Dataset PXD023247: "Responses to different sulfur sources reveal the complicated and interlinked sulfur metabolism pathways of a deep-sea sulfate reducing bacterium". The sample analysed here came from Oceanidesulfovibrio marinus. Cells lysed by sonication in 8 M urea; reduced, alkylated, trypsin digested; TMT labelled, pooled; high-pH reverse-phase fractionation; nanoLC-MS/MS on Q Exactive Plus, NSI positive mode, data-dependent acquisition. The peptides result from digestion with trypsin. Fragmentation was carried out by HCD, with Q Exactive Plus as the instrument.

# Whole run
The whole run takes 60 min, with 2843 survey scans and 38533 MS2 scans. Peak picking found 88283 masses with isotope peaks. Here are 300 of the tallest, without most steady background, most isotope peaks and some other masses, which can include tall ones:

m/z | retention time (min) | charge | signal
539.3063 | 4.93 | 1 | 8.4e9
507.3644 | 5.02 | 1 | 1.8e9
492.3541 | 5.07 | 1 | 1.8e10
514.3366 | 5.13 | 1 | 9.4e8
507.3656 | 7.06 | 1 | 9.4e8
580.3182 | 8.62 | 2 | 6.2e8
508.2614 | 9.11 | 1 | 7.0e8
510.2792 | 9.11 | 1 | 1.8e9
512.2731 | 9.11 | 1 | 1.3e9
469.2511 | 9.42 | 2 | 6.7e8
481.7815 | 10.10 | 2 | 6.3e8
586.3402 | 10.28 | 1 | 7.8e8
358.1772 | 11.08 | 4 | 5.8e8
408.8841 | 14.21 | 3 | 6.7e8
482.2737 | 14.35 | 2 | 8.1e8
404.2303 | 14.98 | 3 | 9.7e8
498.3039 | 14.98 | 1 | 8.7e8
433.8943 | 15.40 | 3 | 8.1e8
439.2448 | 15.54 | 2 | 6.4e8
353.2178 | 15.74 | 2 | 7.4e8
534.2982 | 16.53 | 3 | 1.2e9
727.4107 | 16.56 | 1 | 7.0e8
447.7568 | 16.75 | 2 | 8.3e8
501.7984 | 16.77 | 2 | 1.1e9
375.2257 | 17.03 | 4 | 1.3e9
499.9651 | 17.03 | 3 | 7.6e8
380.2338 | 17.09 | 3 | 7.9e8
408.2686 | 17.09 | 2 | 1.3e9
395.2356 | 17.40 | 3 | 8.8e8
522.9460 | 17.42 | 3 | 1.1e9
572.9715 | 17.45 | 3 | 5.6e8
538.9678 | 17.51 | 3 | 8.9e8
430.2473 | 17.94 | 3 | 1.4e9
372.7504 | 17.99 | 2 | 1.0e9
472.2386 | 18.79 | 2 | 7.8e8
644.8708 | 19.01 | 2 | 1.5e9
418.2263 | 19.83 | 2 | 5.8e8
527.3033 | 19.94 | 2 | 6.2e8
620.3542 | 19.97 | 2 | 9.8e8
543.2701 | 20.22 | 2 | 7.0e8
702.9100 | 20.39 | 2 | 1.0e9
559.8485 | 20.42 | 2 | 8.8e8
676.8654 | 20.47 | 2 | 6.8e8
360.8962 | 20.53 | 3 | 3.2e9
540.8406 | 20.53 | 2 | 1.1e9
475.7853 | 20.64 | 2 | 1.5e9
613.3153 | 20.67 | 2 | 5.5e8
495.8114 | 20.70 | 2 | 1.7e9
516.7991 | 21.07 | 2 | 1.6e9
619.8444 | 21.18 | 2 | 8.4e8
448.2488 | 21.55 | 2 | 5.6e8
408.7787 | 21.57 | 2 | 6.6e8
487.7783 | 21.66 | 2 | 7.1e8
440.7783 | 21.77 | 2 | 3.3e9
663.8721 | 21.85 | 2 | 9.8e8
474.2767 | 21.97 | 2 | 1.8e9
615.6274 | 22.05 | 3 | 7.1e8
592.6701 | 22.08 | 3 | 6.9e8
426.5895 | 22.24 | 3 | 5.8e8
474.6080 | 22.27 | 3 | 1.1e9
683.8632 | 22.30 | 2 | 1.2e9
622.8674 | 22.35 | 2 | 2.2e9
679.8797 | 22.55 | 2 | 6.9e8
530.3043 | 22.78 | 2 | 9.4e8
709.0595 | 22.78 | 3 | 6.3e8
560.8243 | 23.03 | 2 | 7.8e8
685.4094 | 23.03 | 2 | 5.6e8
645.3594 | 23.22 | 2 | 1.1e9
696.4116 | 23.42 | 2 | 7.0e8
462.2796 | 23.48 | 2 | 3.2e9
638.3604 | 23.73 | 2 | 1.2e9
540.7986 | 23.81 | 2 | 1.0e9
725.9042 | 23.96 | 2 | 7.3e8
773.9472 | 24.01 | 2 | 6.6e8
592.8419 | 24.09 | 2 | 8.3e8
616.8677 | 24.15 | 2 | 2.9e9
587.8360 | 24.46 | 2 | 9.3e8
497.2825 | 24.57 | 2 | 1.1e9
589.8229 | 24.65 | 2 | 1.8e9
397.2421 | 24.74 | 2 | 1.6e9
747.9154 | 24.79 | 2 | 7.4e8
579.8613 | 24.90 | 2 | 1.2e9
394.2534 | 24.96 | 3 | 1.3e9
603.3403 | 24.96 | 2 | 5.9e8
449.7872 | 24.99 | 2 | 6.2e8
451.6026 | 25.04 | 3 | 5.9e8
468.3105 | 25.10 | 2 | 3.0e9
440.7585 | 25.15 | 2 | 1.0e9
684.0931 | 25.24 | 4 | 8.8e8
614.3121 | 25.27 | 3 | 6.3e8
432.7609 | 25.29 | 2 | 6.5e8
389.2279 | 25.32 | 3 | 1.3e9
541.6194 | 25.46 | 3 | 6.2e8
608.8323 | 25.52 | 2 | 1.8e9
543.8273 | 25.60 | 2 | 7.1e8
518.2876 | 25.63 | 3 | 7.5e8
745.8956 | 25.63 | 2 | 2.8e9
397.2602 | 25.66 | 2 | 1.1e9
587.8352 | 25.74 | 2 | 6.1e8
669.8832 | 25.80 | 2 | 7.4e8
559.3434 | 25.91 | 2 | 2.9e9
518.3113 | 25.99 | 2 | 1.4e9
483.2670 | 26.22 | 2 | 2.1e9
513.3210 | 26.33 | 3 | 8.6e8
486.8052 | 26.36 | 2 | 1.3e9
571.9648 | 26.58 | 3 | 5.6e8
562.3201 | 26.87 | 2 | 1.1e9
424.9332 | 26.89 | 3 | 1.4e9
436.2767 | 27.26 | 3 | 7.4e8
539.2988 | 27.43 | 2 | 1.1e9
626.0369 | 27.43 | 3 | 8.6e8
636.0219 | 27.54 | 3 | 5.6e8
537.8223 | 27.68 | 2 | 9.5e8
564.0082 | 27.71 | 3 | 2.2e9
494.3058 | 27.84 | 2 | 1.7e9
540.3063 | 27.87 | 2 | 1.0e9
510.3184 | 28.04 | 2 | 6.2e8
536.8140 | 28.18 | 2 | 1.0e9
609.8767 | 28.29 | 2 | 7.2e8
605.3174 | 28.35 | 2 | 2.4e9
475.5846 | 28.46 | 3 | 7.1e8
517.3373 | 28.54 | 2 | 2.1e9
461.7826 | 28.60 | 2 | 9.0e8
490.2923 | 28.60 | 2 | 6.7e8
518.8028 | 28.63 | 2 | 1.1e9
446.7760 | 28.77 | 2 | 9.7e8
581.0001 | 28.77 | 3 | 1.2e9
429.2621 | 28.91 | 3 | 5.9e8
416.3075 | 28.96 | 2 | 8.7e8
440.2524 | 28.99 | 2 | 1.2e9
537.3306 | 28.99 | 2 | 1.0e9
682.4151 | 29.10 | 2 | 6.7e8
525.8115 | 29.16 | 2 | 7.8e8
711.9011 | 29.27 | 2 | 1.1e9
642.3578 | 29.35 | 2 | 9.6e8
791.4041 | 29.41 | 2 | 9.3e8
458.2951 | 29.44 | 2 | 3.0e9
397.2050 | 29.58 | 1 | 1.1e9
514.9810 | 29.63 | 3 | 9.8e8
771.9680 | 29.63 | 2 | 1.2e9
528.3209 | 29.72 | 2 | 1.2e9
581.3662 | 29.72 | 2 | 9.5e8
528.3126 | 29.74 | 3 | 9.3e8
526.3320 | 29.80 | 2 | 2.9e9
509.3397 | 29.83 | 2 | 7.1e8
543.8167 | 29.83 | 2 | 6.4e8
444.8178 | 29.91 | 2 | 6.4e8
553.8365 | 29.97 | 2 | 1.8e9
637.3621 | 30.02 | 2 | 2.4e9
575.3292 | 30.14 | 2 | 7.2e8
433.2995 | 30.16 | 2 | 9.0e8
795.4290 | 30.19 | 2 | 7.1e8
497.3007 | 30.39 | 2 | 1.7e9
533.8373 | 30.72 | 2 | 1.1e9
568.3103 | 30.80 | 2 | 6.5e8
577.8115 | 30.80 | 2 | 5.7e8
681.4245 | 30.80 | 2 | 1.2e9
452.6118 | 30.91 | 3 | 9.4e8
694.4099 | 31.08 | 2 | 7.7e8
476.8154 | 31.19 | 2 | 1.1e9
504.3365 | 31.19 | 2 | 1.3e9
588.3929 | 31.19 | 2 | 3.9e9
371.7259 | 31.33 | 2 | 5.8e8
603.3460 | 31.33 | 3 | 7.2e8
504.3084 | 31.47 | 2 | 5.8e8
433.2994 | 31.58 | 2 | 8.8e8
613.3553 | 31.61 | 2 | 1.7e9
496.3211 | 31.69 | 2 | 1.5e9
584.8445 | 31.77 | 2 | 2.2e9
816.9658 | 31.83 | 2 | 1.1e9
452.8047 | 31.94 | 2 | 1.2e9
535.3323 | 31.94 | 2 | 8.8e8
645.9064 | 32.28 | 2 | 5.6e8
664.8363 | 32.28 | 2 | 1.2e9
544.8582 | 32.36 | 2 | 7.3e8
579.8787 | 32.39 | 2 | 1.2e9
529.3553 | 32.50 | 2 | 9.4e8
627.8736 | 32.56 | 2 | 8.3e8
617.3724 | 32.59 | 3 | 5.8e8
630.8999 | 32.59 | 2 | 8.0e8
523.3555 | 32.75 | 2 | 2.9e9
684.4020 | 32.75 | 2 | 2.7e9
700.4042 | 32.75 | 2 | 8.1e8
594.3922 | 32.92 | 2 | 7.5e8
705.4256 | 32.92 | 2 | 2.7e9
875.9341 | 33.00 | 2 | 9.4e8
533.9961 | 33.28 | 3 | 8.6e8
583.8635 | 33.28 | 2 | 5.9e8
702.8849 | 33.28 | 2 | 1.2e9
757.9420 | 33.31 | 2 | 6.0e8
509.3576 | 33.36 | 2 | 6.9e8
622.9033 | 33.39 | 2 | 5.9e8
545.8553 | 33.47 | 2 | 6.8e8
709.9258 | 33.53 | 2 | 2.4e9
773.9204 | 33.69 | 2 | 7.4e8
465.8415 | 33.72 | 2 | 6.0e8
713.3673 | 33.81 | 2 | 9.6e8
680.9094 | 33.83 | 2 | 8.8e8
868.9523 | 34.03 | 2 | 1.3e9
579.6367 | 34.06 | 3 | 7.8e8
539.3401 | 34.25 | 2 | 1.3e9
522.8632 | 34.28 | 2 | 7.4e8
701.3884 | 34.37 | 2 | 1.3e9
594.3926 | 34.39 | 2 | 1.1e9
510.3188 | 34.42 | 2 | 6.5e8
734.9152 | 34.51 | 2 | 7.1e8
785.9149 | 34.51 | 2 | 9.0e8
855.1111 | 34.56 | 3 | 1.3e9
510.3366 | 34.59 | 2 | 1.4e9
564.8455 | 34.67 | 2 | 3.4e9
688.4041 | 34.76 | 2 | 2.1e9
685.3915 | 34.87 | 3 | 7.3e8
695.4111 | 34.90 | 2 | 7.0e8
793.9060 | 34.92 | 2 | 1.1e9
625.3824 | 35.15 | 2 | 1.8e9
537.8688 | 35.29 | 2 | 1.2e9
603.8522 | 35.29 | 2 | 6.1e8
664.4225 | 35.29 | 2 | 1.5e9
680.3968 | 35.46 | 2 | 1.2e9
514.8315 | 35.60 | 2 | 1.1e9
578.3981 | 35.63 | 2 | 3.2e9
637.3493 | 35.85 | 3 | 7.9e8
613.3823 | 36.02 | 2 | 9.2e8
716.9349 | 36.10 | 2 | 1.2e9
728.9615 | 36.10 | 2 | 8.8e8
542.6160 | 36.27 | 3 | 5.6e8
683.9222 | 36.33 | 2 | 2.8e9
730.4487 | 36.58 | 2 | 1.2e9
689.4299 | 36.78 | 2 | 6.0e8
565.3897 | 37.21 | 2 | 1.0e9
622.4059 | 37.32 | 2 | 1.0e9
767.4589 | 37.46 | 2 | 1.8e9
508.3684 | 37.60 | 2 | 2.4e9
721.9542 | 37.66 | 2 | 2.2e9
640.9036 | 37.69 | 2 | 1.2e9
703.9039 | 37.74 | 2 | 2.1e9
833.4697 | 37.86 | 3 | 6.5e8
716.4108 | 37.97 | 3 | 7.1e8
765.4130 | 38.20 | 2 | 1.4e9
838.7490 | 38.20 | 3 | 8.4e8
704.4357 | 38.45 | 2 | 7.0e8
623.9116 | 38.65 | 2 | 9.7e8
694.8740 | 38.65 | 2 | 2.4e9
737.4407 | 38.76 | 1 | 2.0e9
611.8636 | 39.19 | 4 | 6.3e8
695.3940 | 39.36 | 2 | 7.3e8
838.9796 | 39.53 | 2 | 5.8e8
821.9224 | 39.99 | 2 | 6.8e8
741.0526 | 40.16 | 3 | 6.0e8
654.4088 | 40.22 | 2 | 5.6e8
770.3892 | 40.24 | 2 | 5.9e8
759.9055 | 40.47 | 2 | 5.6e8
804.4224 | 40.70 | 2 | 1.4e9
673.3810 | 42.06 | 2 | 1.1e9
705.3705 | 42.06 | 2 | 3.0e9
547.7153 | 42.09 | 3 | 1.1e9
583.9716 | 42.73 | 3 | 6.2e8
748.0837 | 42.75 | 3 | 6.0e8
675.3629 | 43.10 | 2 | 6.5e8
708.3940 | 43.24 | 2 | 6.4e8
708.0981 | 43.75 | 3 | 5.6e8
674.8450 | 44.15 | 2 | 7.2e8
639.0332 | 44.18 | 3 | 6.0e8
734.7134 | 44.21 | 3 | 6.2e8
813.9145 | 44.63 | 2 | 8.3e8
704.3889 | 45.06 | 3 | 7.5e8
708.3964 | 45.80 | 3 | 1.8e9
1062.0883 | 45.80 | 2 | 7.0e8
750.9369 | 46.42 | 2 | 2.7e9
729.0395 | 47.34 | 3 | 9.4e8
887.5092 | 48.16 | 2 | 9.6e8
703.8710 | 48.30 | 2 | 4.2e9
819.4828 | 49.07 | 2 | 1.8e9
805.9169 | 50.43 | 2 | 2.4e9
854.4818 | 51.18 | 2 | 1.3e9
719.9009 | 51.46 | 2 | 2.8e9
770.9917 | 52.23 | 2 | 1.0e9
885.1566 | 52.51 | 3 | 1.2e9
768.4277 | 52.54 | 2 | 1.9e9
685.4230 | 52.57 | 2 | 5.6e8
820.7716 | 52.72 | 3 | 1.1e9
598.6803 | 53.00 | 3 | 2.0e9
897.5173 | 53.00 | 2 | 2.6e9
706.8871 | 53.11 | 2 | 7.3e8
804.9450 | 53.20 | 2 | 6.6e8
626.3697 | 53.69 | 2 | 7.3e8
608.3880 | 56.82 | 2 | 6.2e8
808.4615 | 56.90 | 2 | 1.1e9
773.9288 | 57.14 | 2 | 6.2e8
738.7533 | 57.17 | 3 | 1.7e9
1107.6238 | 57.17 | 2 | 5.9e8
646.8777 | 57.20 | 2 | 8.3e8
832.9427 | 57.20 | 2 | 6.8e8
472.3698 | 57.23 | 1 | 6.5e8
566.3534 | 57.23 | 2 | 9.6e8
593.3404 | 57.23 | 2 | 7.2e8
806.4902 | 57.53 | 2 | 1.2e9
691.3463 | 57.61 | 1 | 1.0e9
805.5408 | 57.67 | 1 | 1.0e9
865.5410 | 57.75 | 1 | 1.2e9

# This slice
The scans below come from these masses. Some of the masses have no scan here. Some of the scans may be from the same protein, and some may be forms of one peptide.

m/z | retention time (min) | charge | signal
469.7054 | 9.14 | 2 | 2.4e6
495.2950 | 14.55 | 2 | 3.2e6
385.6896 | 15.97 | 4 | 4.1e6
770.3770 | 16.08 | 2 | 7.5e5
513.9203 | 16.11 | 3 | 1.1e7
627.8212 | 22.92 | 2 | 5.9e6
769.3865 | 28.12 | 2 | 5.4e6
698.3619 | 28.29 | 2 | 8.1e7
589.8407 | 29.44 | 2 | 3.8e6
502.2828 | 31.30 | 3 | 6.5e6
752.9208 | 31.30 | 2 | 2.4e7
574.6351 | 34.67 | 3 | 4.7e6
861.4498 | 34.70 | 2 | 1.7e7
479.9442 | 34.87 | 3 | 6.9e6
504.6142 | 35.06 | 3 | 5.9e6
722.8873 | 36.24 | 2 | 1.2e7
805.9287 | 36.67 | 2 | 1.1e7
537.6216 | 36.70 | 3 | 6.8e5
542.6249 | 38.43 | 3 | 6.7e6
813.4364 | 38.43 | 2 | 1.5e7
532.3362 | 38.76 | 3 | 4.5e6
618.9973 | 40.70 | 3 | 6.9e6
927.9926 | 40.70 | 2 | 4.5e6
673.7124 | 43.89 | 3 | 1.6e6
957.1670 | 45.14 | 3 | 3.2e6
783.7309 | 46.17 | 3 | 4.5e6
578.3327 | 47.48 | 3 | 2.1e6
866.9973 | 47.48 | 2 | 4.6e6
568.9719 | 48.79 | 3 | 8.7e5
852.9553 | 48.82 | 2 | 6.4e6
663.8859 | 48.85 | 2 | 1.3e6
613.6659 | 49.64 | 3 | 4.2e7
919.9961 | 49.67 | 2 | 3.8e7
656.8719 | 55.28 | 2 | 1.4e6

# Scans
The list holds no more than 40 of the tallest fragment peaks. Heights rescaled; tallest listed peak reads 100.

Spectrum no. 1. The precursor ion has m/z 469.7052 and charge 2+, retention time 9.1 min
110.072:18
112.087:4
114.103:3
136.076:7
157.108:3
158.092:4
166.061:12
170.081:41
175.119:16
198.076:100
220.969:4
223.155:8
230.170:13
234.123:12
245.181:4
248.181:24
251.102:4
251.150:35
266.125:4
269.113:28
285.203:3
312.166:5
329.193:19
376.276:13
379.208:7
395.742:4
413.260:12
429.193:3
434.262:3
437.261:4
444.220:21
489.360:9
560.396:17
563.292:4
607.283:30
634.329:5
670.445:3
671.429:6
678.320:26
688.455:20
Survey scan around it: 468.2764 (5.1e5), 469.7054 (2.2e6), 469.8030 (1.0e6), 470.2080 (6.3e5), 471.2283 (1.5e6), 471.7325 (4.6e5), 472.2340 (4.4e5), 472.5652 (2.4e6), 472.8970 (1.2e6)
Labelled peaks: 112.087 is immonium R-NH3, 136.076 is immonium Y, 157.108 is y1-H2O, 158.092 is y1-NH3, 175.119 is y1, 312.166 is y3-NH3, 329.193 is y3, 563.292 is y5, 678.320 is y6
Candidates, best first:
#1 [Acetyl]-M[Oxidation]ADYAGPR, toss-up

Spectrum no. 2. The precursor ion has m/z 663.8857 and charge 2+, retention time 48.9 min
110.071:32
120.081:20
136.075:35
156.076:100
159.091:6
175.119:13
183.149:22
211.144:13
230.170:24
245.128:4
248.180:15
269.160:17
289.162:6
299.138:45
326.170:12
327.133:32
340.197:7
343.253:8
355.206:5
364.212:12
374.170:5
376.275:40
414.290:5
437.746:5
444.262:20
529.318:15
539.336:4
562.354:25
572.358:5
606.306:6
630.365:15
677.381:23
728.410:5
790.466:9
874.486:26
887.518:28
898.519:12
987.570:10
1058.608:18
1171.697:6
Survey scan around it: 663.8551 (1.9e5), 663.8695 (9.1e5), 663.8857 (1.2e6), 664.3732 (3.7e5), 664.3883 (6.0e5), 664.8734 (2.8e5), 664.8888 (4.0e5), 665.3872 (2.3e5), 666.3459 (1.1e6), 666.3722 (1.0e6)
Labelled peaks: 110.071 is immonium H, 120.081 is immonium F, 156.076 is y1, 230.170 is tag ion, 269.160 is y2, 340.197 is y3, 343.253 is b1, 414.290 is b2, 529.318 is b3, 630.365 is b4, 874.486 is b6, 987.570 is b7, 1058.608 is b8, 1171.697 is b9
Candidates, best first:
#1 [TMT6plex]-LADTPFIALH, near certain

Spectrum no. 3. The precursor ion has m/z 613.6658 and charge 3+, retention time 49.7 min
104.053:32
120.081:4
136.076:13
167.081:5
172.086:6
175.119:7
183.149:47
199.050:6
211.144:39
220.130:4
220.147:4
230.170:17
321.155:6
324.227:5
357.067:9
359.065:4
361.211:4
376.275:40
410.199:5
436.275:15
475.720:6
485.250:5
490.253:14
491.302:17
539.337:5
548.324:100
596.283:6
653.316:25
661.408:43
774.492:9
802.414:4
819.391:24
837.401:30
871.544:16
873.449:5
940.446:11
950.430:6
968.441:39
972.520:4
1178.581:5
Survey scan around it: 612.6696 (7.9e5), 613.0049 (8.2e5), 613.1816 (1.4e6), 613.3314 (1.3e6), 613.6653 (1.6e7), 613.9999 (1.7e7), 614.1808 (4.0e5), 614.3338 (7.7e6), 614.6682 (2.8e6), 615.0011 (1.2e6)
Labelled peaks: 104.053 is immonium M, 136.076 is immonium Y, 183.149 is int(PL-CO), 211.144 is int(PL), 230.170 is tag ion, 324.227 is int(PLL), 361.211 is b1, 376.275 is y1, 436.275 is y6++, 490.253 is b2, 491.302 is y2, 548.324 is y3, 653.316 is b3, 661.408 is y4, 774.492 is y5, 819.391 is b5-H2O, 837.401 is b5, 871.544 is y6, 940.446 is a6, 950.430 is b6-H2O, 968.441 is b6, 1178.581 is b8
Candidates, best first:
#1 [TMT6plex]-MEYPSMPLLGDK[TMT6plex], near certain

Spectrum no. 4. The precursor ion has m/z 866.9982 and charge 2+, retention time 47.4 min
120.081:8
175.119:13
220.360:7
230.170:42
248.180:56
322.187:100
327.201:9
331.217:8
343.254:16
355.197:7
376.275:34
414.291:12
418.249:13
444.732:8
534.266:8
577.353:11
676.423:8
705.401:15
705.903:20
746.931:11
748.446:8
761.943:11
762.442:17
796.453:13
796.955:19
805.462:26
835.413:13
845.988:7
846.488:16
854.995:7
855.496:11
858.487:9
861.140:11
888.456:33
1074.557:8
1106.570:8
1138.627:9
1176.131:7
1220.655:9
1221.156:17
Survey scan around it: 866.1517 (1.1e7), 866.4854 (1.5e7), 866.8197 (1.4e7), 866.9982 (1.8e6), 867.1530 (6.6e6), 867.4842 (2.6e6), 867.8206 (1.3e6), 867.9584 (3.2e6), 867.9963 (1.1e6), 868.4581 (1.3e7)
Labelled peaks: 230.170 is tag ion, 331.217 is b1, 376.275 is y1, 418.249 is b2, 858.487 is p-NH3++
Candidates, best first:
#1 [TMT6plex]-TSPQWMGNLLK[TMT6plex], very likely

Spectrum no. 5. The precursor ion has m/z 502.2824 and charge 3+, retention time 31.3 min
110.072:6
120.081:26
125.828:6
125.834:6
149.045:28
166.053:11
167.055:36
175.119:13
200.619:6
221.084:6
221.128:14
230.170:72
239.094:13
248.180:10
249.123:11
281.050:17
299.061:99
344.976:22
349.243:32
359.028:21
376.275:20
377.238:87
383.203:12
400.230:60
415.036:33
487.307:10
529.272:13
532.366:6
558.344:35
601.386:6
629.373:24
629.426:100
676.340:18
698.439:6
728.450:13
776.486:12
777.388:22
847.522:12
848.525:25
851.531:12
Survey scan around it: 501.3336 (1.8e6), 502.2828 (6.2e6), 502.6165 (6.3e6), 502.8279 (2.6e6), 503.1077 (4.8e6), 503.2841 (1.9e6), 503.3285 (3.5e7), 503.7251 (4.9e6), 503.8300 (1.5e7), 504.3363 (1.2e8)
Labelled peaks: 120.081 is immonium F, 175.119 is y1, 200.619 is y4++, 230.170 is tag ion, 383.203 is y4-NH3, 400.230 is y4, 487.307 is b3, 529.272 is y5, 558.344 is b4, 676.340 is y6, 728.450 is b6, 777.388 is y7
Candidates, best first:
#1 [TMT6plex]-VTGAAVTFEPGAR, near certain

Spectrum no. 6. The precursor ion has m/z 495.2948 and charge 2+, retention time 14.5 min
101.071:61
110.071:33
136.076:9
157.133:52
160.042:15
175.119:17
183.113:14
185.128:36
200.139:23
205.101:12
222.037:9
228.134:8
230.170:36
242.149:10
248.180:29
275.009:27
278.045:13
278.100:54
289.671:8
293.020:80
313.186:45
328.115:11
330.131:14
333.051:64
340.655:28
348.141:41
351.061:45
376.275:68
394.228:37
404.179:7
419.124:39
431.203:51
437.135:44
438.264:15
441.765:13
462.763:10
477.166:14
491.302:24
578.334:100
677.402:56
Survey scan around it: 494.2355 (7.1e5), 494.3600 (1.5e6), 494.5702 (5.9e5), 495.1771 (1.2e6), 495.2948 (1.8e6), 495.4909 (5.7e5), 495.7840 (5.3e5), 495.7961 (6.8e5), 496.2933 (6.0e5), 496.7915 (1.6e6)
Labelled peaks: 101.071 is immonium Q, 157.133 is a2, 185.128 is b2, 230.170 is tag ion, 313.186 is b3, 376.275 is y1, 394.228 is y5-H2O++, 491.302 is y2, 578.334 is y3, 677.402 is y4
Candidates, best first:
#1 ALQVSDK[TMT6plex], near certain

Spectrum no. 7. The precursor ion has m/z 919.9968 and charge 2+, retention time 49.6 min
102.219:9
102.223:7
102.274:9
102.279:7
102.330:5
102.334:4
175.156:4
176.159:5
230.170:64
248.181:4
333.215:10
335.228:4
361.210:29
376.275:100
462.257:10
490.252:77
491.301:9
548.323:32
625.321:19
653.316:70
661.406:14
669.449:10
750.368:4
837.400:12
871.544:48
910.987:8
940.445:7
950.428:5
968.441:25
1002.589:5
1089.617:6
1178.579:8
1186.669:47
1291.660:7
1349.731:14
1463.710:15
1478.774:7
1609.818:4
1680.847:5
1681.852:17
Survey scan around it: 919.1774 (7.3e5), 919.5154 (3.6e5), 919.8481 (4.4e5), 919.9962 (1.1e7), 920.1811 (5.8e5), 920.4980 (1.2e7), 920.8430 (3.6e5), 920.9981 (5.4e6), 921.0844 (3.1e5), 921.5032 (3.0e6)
Same neutral mass as scan 3, at another charge and at about the same time. Shared peaks include scan 3's b5, b6, b8, y1, y2, y3, y4 and y6.
Labelled peaks: 230.170 is tag ion, 333.215 is a1, 361.210 is b1, 376.275 is y1, 462.257 is a2, 490.252 is b2, 491.301 is y2, 548.323 is y3, 625.321 is a3, 653.316 is b3, 661.406 is y4, 750.368 is b4, 837.400 is b5, 871.544 is y6, 910.987 is p-H2O++, 940.445 is a6, 950.428 is b6-H2O, 968.441 is b6, 1002.589 is y7, 1089.617 is y8, 1178.579 is b8, 1186.669 is y9, 1291.660 is b9, 1349.731 is y10, 1463.710 is b11, 1478.774 is y11
Candidates, best first:
#1 [TMT6plex]-MEYPSMPLLGDK[TMT6plex], near certain

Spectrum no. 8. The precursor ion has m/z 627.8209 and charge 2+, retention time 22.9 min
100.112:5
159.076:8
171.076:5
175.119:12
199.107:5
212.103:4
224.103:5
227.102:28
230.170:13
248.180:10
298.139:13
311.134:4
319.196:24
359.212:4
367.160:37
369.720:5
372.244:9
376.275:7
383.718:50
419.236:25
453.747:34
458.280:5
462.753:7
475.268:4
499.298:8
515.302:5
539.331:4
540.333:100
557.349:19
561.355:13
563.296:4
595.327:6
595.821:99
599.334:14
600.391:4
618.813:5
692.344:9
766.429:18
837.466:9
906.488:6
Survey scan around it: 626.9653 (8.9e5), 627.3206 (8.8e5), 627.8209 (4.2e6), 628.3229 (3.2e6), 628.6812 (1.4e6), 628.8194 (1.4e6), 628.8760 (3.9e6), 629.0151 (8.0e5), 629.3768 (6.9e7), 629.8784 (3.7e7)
Labelled peaks: 175.119 is y1, 230.170 is tag ion, 359.212 is b1, 499.298 is y5-CH4SO, 563.296 is y5, 595.821 is p-CH4SO++, 618.813 is p-H2O++, 692.344 is b4
Candidates, best first:
#1 [TMT6plex]-EAFDAAM[Oxidation]VR, very likely

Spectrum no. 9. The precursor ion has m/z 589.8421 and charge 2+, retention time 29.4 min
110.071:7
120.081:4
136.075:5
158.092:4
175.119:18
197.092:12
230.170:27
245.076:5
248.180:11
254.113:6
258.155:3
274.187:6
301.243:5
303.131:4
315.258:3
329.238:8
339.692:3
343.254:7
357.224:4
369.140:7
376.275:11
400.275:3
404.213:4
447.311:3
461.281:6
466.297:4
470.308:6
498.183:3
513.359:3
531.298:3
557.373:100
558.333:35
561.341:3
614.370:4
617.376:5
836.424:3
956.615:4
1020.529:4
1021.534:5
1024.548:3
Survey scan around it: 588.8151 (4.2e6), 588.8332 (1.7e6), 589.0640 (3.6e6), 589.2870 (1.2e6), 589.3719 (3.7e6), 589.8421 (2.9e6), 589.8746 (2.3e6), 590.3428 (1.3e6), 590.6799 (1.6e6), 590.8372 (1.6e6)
Labelled peaks: 120.081 is immonium F, 158.092 is y1-NH3, 175.119 is y1, 230.170 is tag ion, 315.258 is a1, 343.254 is b1, 614.370 is b4, 836.424 is y8
Candidates, best first:
#1 [TMT6plex]-LAEAFGVSR, very likely

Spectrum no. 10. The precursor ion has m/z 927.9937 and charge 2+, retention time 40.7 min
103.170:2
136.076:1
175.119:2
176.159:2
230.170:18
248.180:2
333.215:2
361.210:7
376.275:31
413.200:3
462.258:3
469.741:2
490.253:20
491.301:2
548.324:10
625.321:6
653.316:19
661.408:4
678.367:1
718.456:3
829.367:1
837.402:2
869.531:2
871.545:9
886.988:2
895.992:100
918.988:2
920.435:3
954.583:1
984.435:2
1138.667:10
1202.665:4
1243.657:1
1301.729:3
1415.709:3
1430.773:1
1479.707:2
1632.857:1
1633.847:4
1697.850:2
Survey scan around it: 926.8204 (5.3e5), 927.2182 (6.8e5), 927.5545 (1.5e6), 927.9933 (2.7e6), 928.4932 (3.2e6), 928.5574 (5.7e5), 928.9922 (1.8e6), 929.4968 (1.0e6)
Relative to scan 7, this peptide measures about 15.99 Da heavier. Recurring here: that scan's b2, b3, b5, y1, y2, y3, y4 and y6. Moved by the same mass: that scan's b6 to 984.435, b11 to 1479.707, y9 to 1202.665.
Labelled peaks: 136.076 is immonium Y, 230.170 is tag ion, 333.215 is a1, 361.210 is b1, 376.275 is y1, 462.258 is a2, 490.253 is b2, 491.301 is y2, 548.324 is y3, 625.321 is a3, 653.316 is b3, 661.408 is y4, 837.402 is b5, 871.545 is y6, 895.992 is p-CH4SO++, 918.988 is p-H2O++, 920.435 is b6-CH4SO, 954.583 is y7-CH4SO, 984.435 is b6, 1138.667 is y9-CH4SO, 1202.665 is y9, 1243.657 is b9-CH4SO, 1301.729 is y10-CH4SO, 1415.709 is b11-CH4SO, 1430.773 is y11-CH4SO, 1479.707 is b11
Candidates, best first:
#1 [TMT6plex]-MEYPSM[Oxidation]PLLGDK[TMT6plex], near certain

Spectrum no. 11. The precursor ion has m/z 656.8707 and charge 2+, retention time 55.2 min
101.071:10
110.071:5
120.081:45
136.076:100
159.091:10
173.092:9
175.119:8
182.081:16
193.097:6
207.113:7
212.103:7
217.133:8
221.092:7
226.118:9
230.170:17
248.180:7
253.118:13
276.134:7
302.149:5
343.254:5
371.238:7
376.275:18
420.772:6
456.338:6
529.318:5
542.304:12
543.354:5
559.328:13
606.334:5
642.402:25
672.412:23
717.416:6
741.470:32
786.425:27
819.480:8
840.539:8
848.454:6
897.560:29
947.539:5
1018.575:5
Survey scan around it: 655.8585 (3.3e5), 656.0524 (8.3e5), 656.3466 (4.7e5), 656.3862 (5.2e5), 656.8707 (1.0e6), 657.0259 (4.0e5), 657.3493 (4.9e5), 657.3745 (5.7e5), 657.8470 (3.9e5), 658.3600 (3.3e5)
Labelled peaks: 136.076 is immonium Y, 182.081 is y1, 193.097 is int(GY-CO), 221.092 is int(GY), 230.170 is tag ion, 253.118 is y2, 343.254 is b1, 529.318 is b3, 642.402 is b4, 741.470 is b5, 840.539 is b6, 897.560 is b7
Candidates, best first:
#1 [TMT6plex]-IDALVVGYAY, near certain

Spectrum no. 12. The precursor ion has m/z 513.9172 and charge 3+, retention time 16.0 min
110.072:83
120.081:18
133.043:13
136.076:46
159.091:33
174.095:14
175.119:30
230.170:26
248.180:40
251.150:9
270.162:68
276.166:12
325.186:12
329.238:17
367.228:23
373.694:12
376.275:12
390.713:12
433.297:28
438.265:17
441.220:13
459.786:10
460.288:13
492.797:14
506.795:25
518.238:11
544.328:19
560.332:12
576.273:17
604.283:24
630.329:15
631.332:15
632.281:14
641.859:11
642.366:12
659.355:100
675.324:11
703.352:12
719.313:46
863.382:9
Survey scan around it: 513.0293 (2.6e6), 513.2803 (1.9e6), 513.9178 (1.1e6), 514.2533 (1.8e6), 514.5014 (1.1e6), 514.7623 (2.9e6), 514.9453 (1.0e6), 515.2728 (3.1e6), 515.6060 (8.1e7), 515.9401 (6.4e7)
Labelled peaks: 110.072 is immonium H, 120.081 is immonium F, 133.043 is immonium C(cam), 136.076 is immonium Y, 175.119 is y1, 230.170 is tag ion, 367.228 is b1, 441.220 is y3, 604.283 is y4, 659.355 is b3-H2O, 703.352 is y5, 863.382 is y6
Candidates, best first:
#1 [TMT6plex]-HFYC[Carbamidomethyl]VYHER, near certain

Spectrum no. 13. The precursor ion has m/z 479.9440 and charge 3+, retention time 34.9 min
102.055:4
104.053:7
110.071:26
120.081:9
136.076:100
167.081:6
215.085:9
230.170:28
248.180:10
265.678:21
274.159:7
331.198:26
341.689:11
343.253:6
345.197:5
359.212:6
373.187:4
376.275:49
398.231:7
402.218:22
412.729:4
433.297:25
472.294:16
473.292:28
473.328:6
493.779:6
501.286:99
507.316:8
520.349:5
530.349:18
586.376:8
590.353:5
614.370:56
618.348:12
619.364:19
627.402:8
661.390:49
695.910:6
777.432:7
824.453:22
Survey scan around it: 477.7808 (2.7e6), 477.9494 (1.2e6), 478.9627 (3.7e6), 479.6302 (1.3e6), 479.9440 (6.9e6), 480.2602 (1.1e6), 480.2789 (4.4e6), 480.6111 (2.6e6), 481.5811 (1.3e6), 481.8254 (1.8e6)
Labelled peaks: 104.053 is immonium M, 120.081 is immonium F, 230.170 is tag ion, 265.678 is y3++, 331.198 is y4++, 376.275 is y1, 433.297 is y2, 530.349 is y3, 661.390 is y4, 777.432 is b5
Candidates, best first:
#1 [TMT6plex]-FTLDAMPGK[TMT6plex], toss-up

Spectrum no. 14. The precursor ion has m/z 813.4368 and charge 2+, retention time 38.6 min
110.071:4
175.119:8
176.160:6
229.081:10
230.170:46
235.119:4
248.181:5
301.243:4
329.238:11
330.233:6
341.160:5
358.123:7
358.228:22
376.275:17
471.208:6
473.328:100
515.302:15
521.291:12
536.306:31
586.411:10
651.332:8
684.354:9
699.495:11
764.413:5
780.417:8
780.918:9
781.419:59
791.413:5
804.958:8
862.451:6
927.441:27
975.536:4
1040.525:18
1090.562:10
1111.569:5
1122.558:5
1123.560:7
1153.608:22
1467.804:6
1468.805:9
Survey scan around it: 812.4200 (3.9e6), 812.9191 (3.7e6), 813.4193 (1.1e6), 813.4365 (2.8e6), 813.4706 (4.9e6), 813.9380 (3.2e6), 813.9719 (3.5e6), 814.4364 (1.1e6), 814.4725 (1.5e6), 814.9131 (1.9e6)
Labelled peaks: 230.170 is tag ion, 301.243 is a1, 329.238 is b1, 376.275 is y1, 515.302 is b3, 536.306 is y2, 651.332 is y3, 764.413 is y4, 791.413 is b5, 862.451 is b6, 975.536 is b7, 1090.562 is b8, 1111.569 is y7
Candidates, best first:
#1 [TMT6plex]-VADFEALN[Deamidated]C[Carbamidomethyl]K[TMT6plex], near certain

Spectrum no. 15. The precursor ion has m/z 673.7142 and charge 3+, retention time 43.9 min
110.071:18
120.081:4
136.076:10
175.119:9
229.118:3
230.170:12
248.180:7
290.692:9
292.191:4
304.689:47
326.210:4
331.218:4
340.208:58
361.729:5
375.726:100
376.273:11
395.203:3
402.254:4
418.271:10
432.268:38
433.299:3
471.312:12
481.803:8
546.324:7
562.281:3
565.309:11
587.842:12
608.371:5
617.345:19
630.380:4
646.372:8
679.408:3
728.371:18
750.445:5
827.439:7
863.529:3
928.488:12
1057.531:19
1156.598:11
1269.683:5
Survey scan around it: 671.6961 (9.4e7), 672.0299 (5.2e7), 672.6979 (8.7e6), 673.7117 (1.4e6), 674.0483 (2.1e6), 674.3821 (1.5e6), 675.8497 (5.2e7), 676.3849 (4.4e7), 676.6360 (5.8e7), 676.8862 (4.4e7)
Labelled peaks: 110.071 is immonium H, 136.076 is immonium Y, 175.119 is y1, 229.118 is int(VE), 230.170 is tag ion, 304.689 is b4++, 340.208 is b5++, 375.726 is b6++, 395.203 is y3, 432.268 is b7++, 471.312 is b3, 481.803 is b8++, 546.324 is b9++, 565.309 is y5, 587.842 is b10-H2O++, 608.371 is b4, 679.408 is b5, 728.371 is y6, 750.445 is b6, 827.439 is y7, 863.529 is b7, 928.488 is y8, 1057.531 is y9, 1156.598 is y10, 1269.683 is y11
Candidates, best first:
#1 [TMT6plex]-LGAHAALVETVYGLGYR, near certain

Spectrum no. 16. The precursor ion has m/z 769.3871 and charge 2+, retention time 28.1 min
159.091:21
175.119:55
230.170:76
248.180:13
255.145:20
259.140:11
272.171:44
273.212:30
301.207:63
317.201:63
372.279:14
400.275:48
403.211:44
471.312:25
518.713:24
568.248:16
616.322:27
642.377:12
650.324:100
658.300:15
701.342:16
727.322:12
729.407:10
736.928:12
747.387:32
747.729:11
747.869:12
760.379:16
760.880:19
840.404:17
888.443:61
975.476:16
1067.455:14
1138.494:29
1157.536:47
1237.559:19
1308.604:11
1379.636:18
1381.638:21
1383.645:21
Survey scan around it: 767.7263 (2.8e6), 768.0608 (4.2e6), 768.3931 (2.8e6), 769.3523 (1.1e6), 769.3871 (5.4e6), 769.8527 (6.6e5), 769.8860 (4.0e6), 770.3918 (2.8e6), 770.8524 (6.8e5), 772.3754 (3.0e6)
Labelled peaks: 159.091 is immonium W, 175.119 is y1, 230.170 is tag ion, 259.140 is y2-NH3, 273.212 is a1, 301.207 is b1, 372.279 is a2, 400.275 is b2, 471.312 is b3, 642.377 is b5, 650.324 is y5, 760.379 is p-H2O++, 760.880 is p-H2O++ isotope, 888.443 is b7, 975.476 is b8, 1067.455 is y9, 1138.494 is y10, 1237.559 is y11
Candidates, best first:
#1 [TMT6plex]-AVAGNMDSWTTR, near certain

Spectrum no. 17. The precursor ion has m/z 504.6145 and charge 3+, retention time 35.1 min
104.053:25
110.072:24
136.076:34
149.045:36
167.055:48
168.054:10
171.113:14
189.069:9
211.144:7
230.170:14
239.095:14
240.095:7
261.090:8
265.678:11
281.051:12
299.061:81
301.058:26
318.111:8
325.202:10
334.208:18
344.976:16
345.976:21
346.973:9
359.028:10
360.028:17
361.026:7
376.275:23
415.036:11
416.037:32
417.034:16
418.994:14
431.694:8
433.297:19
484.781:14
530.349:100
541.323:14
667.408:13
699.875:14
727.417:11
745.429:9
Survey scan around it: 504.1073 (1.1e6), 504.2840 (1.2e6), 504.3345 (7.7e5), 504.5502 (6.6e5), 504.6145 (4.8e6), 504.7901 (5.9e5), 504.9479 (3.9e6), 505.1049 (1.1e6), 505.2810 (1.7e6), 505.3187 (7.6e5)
Labelled peaks: 104.053 is immonium M, 110.072 is immonium H, 171.113 is b2, 230.170 is tag ion, 265.678 is y3++, 318.111 is int(GME), 334.208 is y4++, 376.275 is y1, 433.297 is y2, 484.781 is y7++, 530.349 is y3, 541.323 is y8++, 667.408 is y4, 699.875 is y11++
Candidates, best first:
#1 IGMELGMIHPGK[TMT6plex], near certain

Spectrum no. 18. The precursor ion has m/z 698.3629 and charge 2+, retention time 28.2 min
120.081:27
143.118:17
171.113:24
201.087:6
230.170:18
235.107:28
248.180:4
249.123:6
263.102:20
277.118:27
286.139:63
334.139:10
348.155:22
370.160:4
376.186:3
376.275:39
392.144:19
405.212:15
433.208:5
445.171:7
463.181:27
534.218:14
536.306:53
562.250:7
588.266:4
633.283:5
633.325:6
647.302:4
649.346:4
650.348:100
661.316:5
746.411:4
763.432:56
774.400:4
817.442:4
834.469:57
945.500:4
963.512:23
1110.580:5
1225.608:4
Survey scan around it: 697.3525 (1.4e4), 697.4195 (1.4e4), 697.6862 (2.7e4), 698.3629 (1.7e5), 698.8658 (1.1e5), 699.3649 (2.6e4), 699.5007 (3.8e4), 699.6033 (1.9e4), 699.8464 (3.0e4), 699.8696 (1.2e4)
Labelled peaks: 120.081 is immonium F, 143.118 is a2, 171.113 is b2, 201.087 is int(EA), 230.170 is tag ion, 235.107 is int(DF-CO), 249.123 is int(FE-CO), 263.102 is int(DF), 277.118 is int(FE), 286.139 is b3, 334.139 is int(ADF), 348.155 is int(FEA), 376.275 is y1, 392.144 is int(DFE), 405.212 is a4, 433.208 is b4, 463.181 is int(ADFE), 536.306 is y2, 562.250 is b5, 633.283 is b6, 633.325 is y3-NH3, 650.348 is y3, 746.411 is y4-NH3, 763.432 is y4, 817.442 is y5-NH3, 834.469 is y5, 945.500 is y6-H2O, 963.512 is y6, 1110.580 is y7, 1225.608 is y8
Candidates, best first:
#1 VADFEALNC[Carbamidomethyl]K[TMT6plex], near certain

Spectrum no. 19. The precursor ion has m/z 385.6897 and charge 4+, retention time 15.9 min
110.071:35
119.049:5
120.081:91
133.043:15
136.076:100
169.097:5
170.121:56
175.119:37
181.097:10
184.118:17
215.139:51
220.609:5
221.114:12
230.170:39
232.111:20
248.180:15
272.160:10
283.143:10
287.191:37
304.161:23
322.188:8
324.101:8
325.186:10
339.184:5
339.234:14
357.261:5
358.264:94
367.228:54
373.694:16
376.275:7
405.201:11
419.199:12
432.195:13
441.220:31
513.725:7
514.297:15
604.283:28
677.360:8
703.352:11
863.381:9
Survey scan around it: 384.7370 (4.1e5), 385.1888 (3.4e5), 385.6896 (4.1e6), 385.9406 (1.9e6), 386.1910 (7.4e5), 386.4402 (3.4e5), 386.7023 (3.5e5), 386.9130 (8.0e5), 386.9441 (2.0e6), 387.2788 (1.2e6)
The same neutral mass as scan 12, in a different charge state and at about the same time. Shared peaks include that scan's b1, y1, y3, y4, y5 and y6.
Labelled peaks: 110.071 is immonium H, 120.081 is immonium F, 133.043 is immonium C(cam), 136.076 is immonium Y, 175.119 is y1, 184.118 is b1++, 221.114 is y3++, 230.170 is tag ion, 304.161 is y2, 324.101 is int(YC[Carbamidomethyl]), 339.184 is b3++, 339.234 is a1, 367.228 is b1, 419.199 is b4++, 432.195 is y6++, 441.220 is y3, 513.725 is y7++, 514.297 is b2, 604.283 is y4, 677.360 is b3, 703.352 is y5, 863.381 is y6
Candidates, best first:
#1 [TMT6plex]-HFYC[Carbamidomethyl]VYHER, near certain

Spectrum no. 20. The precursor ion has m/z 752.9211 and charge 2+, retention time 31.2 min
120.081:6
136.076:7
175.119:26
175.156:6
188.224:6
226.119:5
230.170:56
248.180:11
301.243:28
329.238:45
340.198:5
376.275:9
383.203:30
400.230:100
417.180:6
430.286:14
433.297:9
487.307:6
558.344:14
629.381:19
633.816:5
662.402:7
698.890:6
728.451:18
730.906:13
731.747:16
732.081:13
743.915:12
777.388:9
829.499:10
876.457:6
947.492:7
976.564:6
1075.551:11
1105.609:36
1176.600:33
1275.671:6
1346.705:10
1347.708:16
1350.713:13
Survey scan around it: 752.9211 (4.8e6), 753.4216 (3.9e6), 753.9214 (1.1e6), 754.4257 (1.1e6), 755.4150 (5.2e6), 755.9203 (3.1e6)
The same neutral mass as scan 5, at another charge and at about the same time. The peaks in common include that scan's b3, b4, b6, y1, y4 and y7.
Labelled peaks: 120.081 is immonium F, 175.119 is y1, 226.119 is int(PGA), 230.170 is tag ion, 301.243 is a1, 329.238 is b1, 383.203 is y4-NH3, 400.230 is y4, 430.286 is b2, 487.307 is b3, 558.344 is b4, 629.381 is b5, 728.451 is b6, 743.915 is p-H2O++, 777.388 is y7, 829.499 is b7, 876.457 is y8, 947.492 is y9, 976.564 is b8, 1075.551 is y11, 1105.609 is b9, 1176.600 is y12
Candidates, best first:
#1 [TMT6plex]-VTGAAVTFEPGAR, near certain

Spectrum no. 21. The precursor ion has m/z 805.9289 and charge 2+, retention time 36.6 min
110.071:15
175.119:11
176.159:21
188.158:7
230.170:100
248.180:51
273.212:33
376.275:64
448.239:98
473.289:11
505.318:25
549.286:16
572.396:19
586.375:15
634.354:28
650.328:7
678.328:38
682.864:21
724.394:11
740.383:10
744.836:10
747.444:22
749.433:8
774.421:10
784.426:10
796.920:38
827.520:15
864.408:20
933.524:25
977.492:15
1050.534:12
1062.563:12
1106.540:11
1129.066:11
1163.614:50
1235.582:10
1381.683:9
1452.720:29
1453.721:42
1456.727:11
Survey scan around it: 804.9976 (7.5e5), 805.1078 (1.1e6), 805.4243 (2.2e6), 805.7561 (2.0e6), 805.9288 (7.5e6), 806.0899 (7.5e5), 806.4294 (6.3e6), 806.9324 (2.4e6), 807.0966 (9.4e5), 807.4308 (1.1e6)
Labelled peaks: 230.170 is tag ion, 376.275 is y1, 448.239 is b1, 505.318 is y2, 549.286 is b2, 634.354 is y3, 650.328 is a3, 678.328 is b3, 747.444 is y4, 796.920 is p-H2O++, 864.408 is b4, 933.524 is y5, 977.492 is b5, 1062.563 is y6, 1106.540 is b6, 1163.614 is y7, 1235.582 is b7
Candidates, best first:
#1 [TMT6plex]-W[Dioxidation]TEWIEEK[TMT6plex], very likely

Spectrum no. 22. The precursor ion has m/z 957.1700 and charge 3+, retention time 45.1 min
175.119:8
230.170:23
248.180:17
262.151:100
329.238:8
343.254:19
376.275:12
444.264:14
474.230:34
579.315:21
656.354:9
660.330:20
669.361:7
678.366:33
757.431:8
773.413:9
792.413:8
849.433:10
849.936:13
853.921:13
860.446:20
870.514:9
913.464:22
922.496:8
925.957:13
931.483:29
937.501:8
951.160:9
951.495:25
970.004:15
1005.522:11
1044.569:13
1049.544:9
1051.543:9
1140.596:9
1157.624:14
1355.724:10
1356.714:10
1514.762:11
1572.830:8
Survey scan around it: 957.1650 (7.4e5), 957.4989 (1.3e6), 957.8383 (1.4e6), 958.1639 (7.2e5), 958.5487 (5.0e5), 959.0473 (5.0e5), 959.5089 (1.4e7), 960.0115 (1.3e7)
Labelled peaks: none
Candidates, best first: unknown

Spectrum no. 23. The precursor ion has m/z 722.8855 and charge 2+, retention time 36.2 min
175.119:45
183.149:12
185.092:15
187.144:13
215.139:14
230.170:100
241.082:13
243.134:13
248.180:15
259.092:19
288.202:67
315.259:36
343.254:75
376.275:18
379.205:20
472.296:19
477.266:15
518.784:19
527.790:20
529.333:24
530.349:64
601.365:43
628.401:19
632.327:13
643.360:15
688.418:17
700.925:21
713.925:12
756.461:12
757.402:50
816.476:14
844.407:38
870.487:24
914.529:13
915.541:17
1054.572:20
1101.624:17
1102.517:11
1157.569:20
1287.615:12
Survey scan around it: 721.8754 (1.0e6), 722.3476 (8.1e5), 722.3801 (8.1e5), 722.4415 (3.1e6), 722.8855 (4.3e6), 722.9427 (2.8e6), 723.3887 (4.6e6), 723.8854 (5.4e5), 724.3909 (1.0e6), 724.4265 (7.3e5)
Labelled peaks: 175.119 is y1, 230.170 is tag ion, 288.202 is y2, 315.259 is a1, 343.254 is b1, 472.296 is b2, 601.365 is y5, 632.327 is b3, 844.407 is b5, 1102.517 is y9, 1157.569 is b8
Candidates, best first:
#1 [TMT6plex]-IEC[Carbamidomethyl]PDLAEIR, near certain

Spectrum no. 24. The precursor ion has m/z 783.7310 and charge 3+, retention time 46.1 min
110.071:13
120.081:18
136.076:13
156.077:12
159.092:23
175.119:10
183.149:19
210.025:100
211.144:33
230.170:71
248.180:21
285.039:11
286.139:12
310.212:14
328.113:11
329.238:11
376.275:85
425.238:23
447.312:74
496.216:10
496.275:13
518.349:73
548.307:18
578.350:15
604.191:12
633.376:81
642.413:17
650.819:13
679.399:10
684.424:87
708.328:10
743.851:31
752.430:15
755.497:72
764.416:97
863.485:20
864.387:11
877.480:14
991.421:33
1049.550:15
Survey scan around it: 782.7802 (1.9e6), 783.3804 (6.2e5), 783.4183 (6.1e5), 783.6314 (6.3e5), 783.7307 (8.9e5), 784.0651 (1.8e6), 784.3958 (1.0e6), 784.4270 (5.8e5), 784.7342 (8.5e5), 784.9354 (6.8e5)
Labelled peaks: none
Candidates, best first: no peptide assigned

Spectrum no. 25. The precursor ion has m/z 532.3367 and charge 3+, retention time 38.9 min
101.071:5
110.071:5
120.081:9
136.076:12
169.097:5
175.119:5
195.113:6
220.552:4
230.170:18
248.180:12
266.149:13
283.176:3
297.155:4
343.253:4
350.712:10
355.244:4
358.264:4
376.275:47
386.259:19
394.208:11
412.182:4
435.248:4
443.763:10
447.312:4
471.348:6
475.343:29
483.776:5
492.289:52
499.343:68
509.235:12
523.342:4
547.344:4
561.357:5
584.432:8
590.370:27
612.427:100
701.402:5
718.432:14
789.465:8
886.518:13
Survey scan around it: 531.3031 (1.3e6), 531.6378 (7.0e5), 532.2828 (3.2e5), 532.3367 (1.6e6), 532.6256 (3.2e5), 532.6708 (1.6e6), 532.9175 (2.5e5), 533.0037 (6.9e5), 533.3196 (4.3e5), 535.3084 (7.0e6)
Labelled peaks: 101.071 is immonium Q, 169.097 is int(PA), 195.113 is int(PP), 230.170 is tag ion, 266.149 is int(PPA), 297.155 is int(PAQ), 350.712 is y4-H2O++, 358.264 is a2, 376.275 is y1, 386.259 is b2, 394.208 is int(PPAQ), 412.182 is int(PAQD), 435.248 is y6-NH3++, 443.763 is y6++, 471.348 is a3, 475.343 is y2, 483.776 is y7-NH3++, 492.289 is y7++, 499.343 is b3, 509.235 is int(PPAQD), 584.432 is a4, 590.370 is y3, 612.427 is b4, 701.402 is y4-NH3, 718.432 is y4, 789.465 is y5, 886.518 is y6
Candidates, best first:
#1 [TMT6plex]-GVIIPPAQDVK[TMT6plex], near certain

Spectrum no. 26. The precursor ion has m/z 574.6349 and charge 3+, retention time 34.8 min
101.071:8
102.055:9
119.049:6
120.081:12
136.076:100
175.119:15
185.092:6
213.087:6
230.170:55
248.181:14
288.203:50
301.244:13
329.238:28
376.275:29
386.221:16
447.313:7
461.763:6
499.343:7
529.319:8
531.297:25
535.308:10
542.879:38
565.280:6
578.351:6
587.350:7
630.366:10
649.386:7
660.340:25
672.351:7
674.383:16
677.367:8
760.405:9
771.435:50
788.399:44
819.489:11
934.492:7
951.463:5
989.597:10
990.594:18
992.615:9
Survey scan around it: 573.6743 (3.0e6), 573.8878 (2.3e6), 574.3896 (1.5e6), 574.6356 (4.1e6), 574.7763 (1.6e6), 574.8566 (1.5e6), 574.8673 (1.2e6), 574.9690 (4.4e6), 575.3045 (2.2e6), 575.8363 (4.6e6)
Labelled peaks: 101.071 is immonium Q, 102.055 is immonium E, 136.076 is immonium Y, 175.119 is y1, 185.092 is int(PS), 230.170 is tag ion, 288.203 is y2, 301.244 is a1, 329.238 is b1, 386.221 is y7++, 531.297 is b3, 587.350 is y5, 660.340 is b4, 674.383 is y6, 760.405 is a5, 771.435 is y7, 788.399 is b5, 934.492 is y8, 951.463 is b6
Candidates, best first:
#1 [TMT6plex]-VSDEQYPSALDLR, near certain

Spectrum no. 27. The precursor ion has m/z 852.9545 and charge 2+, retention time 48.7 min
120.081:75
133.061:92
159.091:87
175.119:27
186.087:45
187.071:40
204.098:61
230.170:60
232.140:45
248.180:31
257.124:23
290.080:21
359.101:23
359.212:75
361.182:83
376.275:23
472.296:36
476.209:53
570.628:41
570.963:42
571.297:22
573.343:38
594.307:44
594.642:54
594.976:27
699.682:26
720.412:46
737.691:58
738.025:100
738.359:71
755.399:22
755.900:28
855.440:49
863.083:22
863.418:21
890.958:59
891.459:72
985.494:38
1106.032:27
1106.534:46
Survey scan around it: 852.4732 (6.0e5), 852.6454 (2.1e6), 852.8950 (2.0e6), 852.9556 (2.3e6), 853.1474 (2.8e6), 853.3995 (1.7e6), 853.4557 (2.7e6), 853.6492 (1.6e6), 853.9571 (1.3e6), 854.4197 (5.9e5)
Labelled peaks: 120.081 is immonium F, 175.119 is y1, 230.170 is tag ion, 232.140 is y2, 359.212 is b1, 361.182 is y3, 472.296 is b2, 476.209 is y4, 573.343 is b3, 720.412 is b4, 985.494 is y9
Candidates, best first:
#1 [TMT6plex]-EITFPIIADDQ[Deamidated]GR, near certain

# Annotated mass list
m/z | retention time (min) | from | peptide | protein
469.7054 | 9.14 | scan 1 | [Acetyl]-M[Oxidation]ADYAGPR (uncertain) | flhA, if the peptide is right
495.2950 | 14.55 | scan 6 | ALQVSDK[TMT6plex] | Peroxiredoxin (A0A6P1ZPG7)
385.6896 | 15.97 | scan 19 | [TMT6plex]-HFYC[Carbamidomethyl]VYHER | LysR family transcriptional regulator (A0A6P1ZDB4)
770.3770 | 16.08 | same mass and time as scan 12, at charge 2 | [TMT6plex]-HFYC[Carbamidomethyl]VYHER | LysR family transcriptional regulator (A0A6P1ZDB4)
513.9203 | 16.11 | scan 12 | [TMT6plex]-HFYC[Carbamidomethyl]VYHER | LysR family transcriptional regulator (A0A6P1ZDB4)
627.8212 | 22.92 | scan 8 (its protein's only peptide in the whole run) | [TMT6plex]-EAFDAAM[Oxidation]VR | purN (rests on one peptide)
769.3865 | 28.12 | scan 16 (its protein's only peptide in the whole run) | [TMT6plex]-AVAGNMDSWTTR | Phosphoesterase (A0A6P1ZPF0) (rests on one peptide)
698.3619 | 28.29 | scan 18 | VADFEALNC[Carbamidomethyl]K[TMT6plex] | Peroxiredoxin (A0A6P1ZPG7)
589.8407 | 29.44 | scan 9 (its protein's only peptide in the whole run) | [TMT6plex]-LAEAFGVSR | FadR family transcriptional regulator (A0ABX6NED0) (rests on one peptide)
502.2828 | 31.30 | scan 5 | [TMT6plex]-VTGAAVTFEPGAR | Cupin domain-containing protein (A0ABX6NDQ4)
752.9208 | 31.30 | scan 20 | [TMT6plex]-VTGAAVTFEPGAR | Cupin domain-containing protein (A0ABX6NDQ4)
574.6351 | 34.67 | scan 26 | [TMT6plex]-VSDEQYPSALDLR | Cupin domain-containing protein (A0ABX6NDQ4)
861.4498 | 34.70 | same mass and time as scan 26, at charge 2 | [TMT6plex]-VSDEQYPSALDLR | Cupin domain-containing protein (A0ABX6NDQ4)
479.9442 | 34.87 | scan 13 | [TMT6plex]-FTLDAMPGK[TMT6plex] (only a guess) | flhA, if the peptide is right
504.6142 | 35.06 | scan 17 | IGMELGMIHPGK[TMT6plex] | Peroxiredoxin (A0A6P1ZPG7)
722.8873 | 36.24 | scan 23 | [TMT6plex]-IEC[Carbamidomethyl]PDLAEIR | LysR family transcriptional regulator (A0A6P1ZDB4)
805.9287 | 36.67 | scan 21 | [TMT6plex]-W[Dioxidation]TEWIEEK[TMT6plex] | Peroxiredoxin (A0A6P1ZPG7)
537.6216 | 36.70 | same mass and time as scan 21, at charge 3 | [TMT6plex]-W[Dioxidation]TEWIEEK[TMT6plex] | Peroxiredoxin (A0A6P1ZPG7)
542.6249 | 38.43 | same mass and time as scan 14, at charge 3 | [TMT6plex]-VADFEALN[Deamidated]C[Carbamidomethyl]K[TMT6plex] | Peroxiredoxin (A0A6P1ZPG7)
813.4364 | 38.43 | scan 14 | [TMT6plex]-VADFEALN[Deamidated]C[Carbamidomethyl]K[TMT6plex] | Peroxiredoxin (A0A6P1ZPG7)
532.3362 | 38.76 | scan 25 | [TMT6plex]-GVIIPPAQDVK[TMT6plex] | Peroxiredoxin (A0A6P1ZPG7)
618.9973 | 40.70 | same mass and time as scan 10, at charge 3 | [TMT6plex]-MEYPSM[Oxidation]PLLGDK[TMT6plex] | Peroxiredoxin (A0A6P1ZPG7)
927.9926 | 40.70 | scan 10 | [TMT6plex]-MEYPSM[Oxidation]PLLGDK[TMT6plex] | Peroxiredoxin (A0A6P1ZPG7)
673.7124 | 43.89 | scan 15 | [TMT6plex]-LGAHAALVETVYGLGYR | Response regulator transcription factor (A0ABX6NJY2)
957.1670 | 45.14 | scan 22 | no label | -
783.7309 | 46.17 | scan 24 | no label | -
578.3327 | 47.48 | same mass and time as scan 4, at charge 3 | [TMT6plex]-TSPQWMGNLLK[TMT6plex] | Response regulator transcription factor (A0ABX6NJY2)
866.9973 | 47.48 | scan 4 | [TMT6plex]-TSPQWMGNLLK[TMT6plex] | Response regulator transcription factor (A0ABX6NJY2)
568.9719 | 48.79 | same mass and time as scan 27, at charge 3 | [TMT6plex]-EITFPIIADDQ[Deamidated]GR | Peroxiredoxin (A0A6P1ZPG7)
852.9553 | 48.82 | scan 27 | [TMT6plex]-EITFPIIADDQ[Deamidated]GR | Peroxiredoxin (A0A6P1ZPG7)
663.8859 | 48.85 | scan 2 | [TMT6plex]-LADTPFIALH | Response regulator transcription factor (A0ABX6NJY2)
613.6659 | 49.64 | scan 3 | [TMT6plex]-MEYPSMPLLGDK[TMT6plex] | Peroxiredoxin (A0A6P1ZPG7)
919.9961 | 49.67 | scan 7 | [TMT6plex]-MEYPSMPLLGDK[TMT6plex] | Peroxiredoxin (A0A6P1ZPG7)
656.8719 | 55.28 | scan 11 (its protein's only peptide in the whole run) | [TMT6plex]-IDALVVGYAY | Amino acid ABC transporter substrate-binding protein (A0ABX6NAW2) (rests on one peptide)

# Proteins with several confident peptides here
- Scans 2, 4 and 15: 3 peptides of Response regulator transcription factor (E8L03_19590, A0ABX6NJY2). These scans cover residues 9-19, 196-205 and 329-345 of its 355 residues.
- Scans 3, 6, 7, 10, 14, 17, 18, 21, 25 and 27: 7 peptides of Peroxiredoxin (DQK91_00535, A0A6P1ZPG7). These scans cover residues 1-12, 60-69, 84-91, 95-119, 159-165 and 183-193 of its 216 residues.
- Scans 5, 20 and 26: 2 peptides of Cupin domain-containing protein (E8L03_07240, A0ABX6NDQ4). These scans cover residues 38-50 and 125-137 of its 137 residues.
- Scans 12, 19 and 23: 2 peptides of LysR family transcriptional regulator (DQK91_15985, A0A6P1ZDB4). These scans cover residues 259-268 and 270-278 of its 310 residues.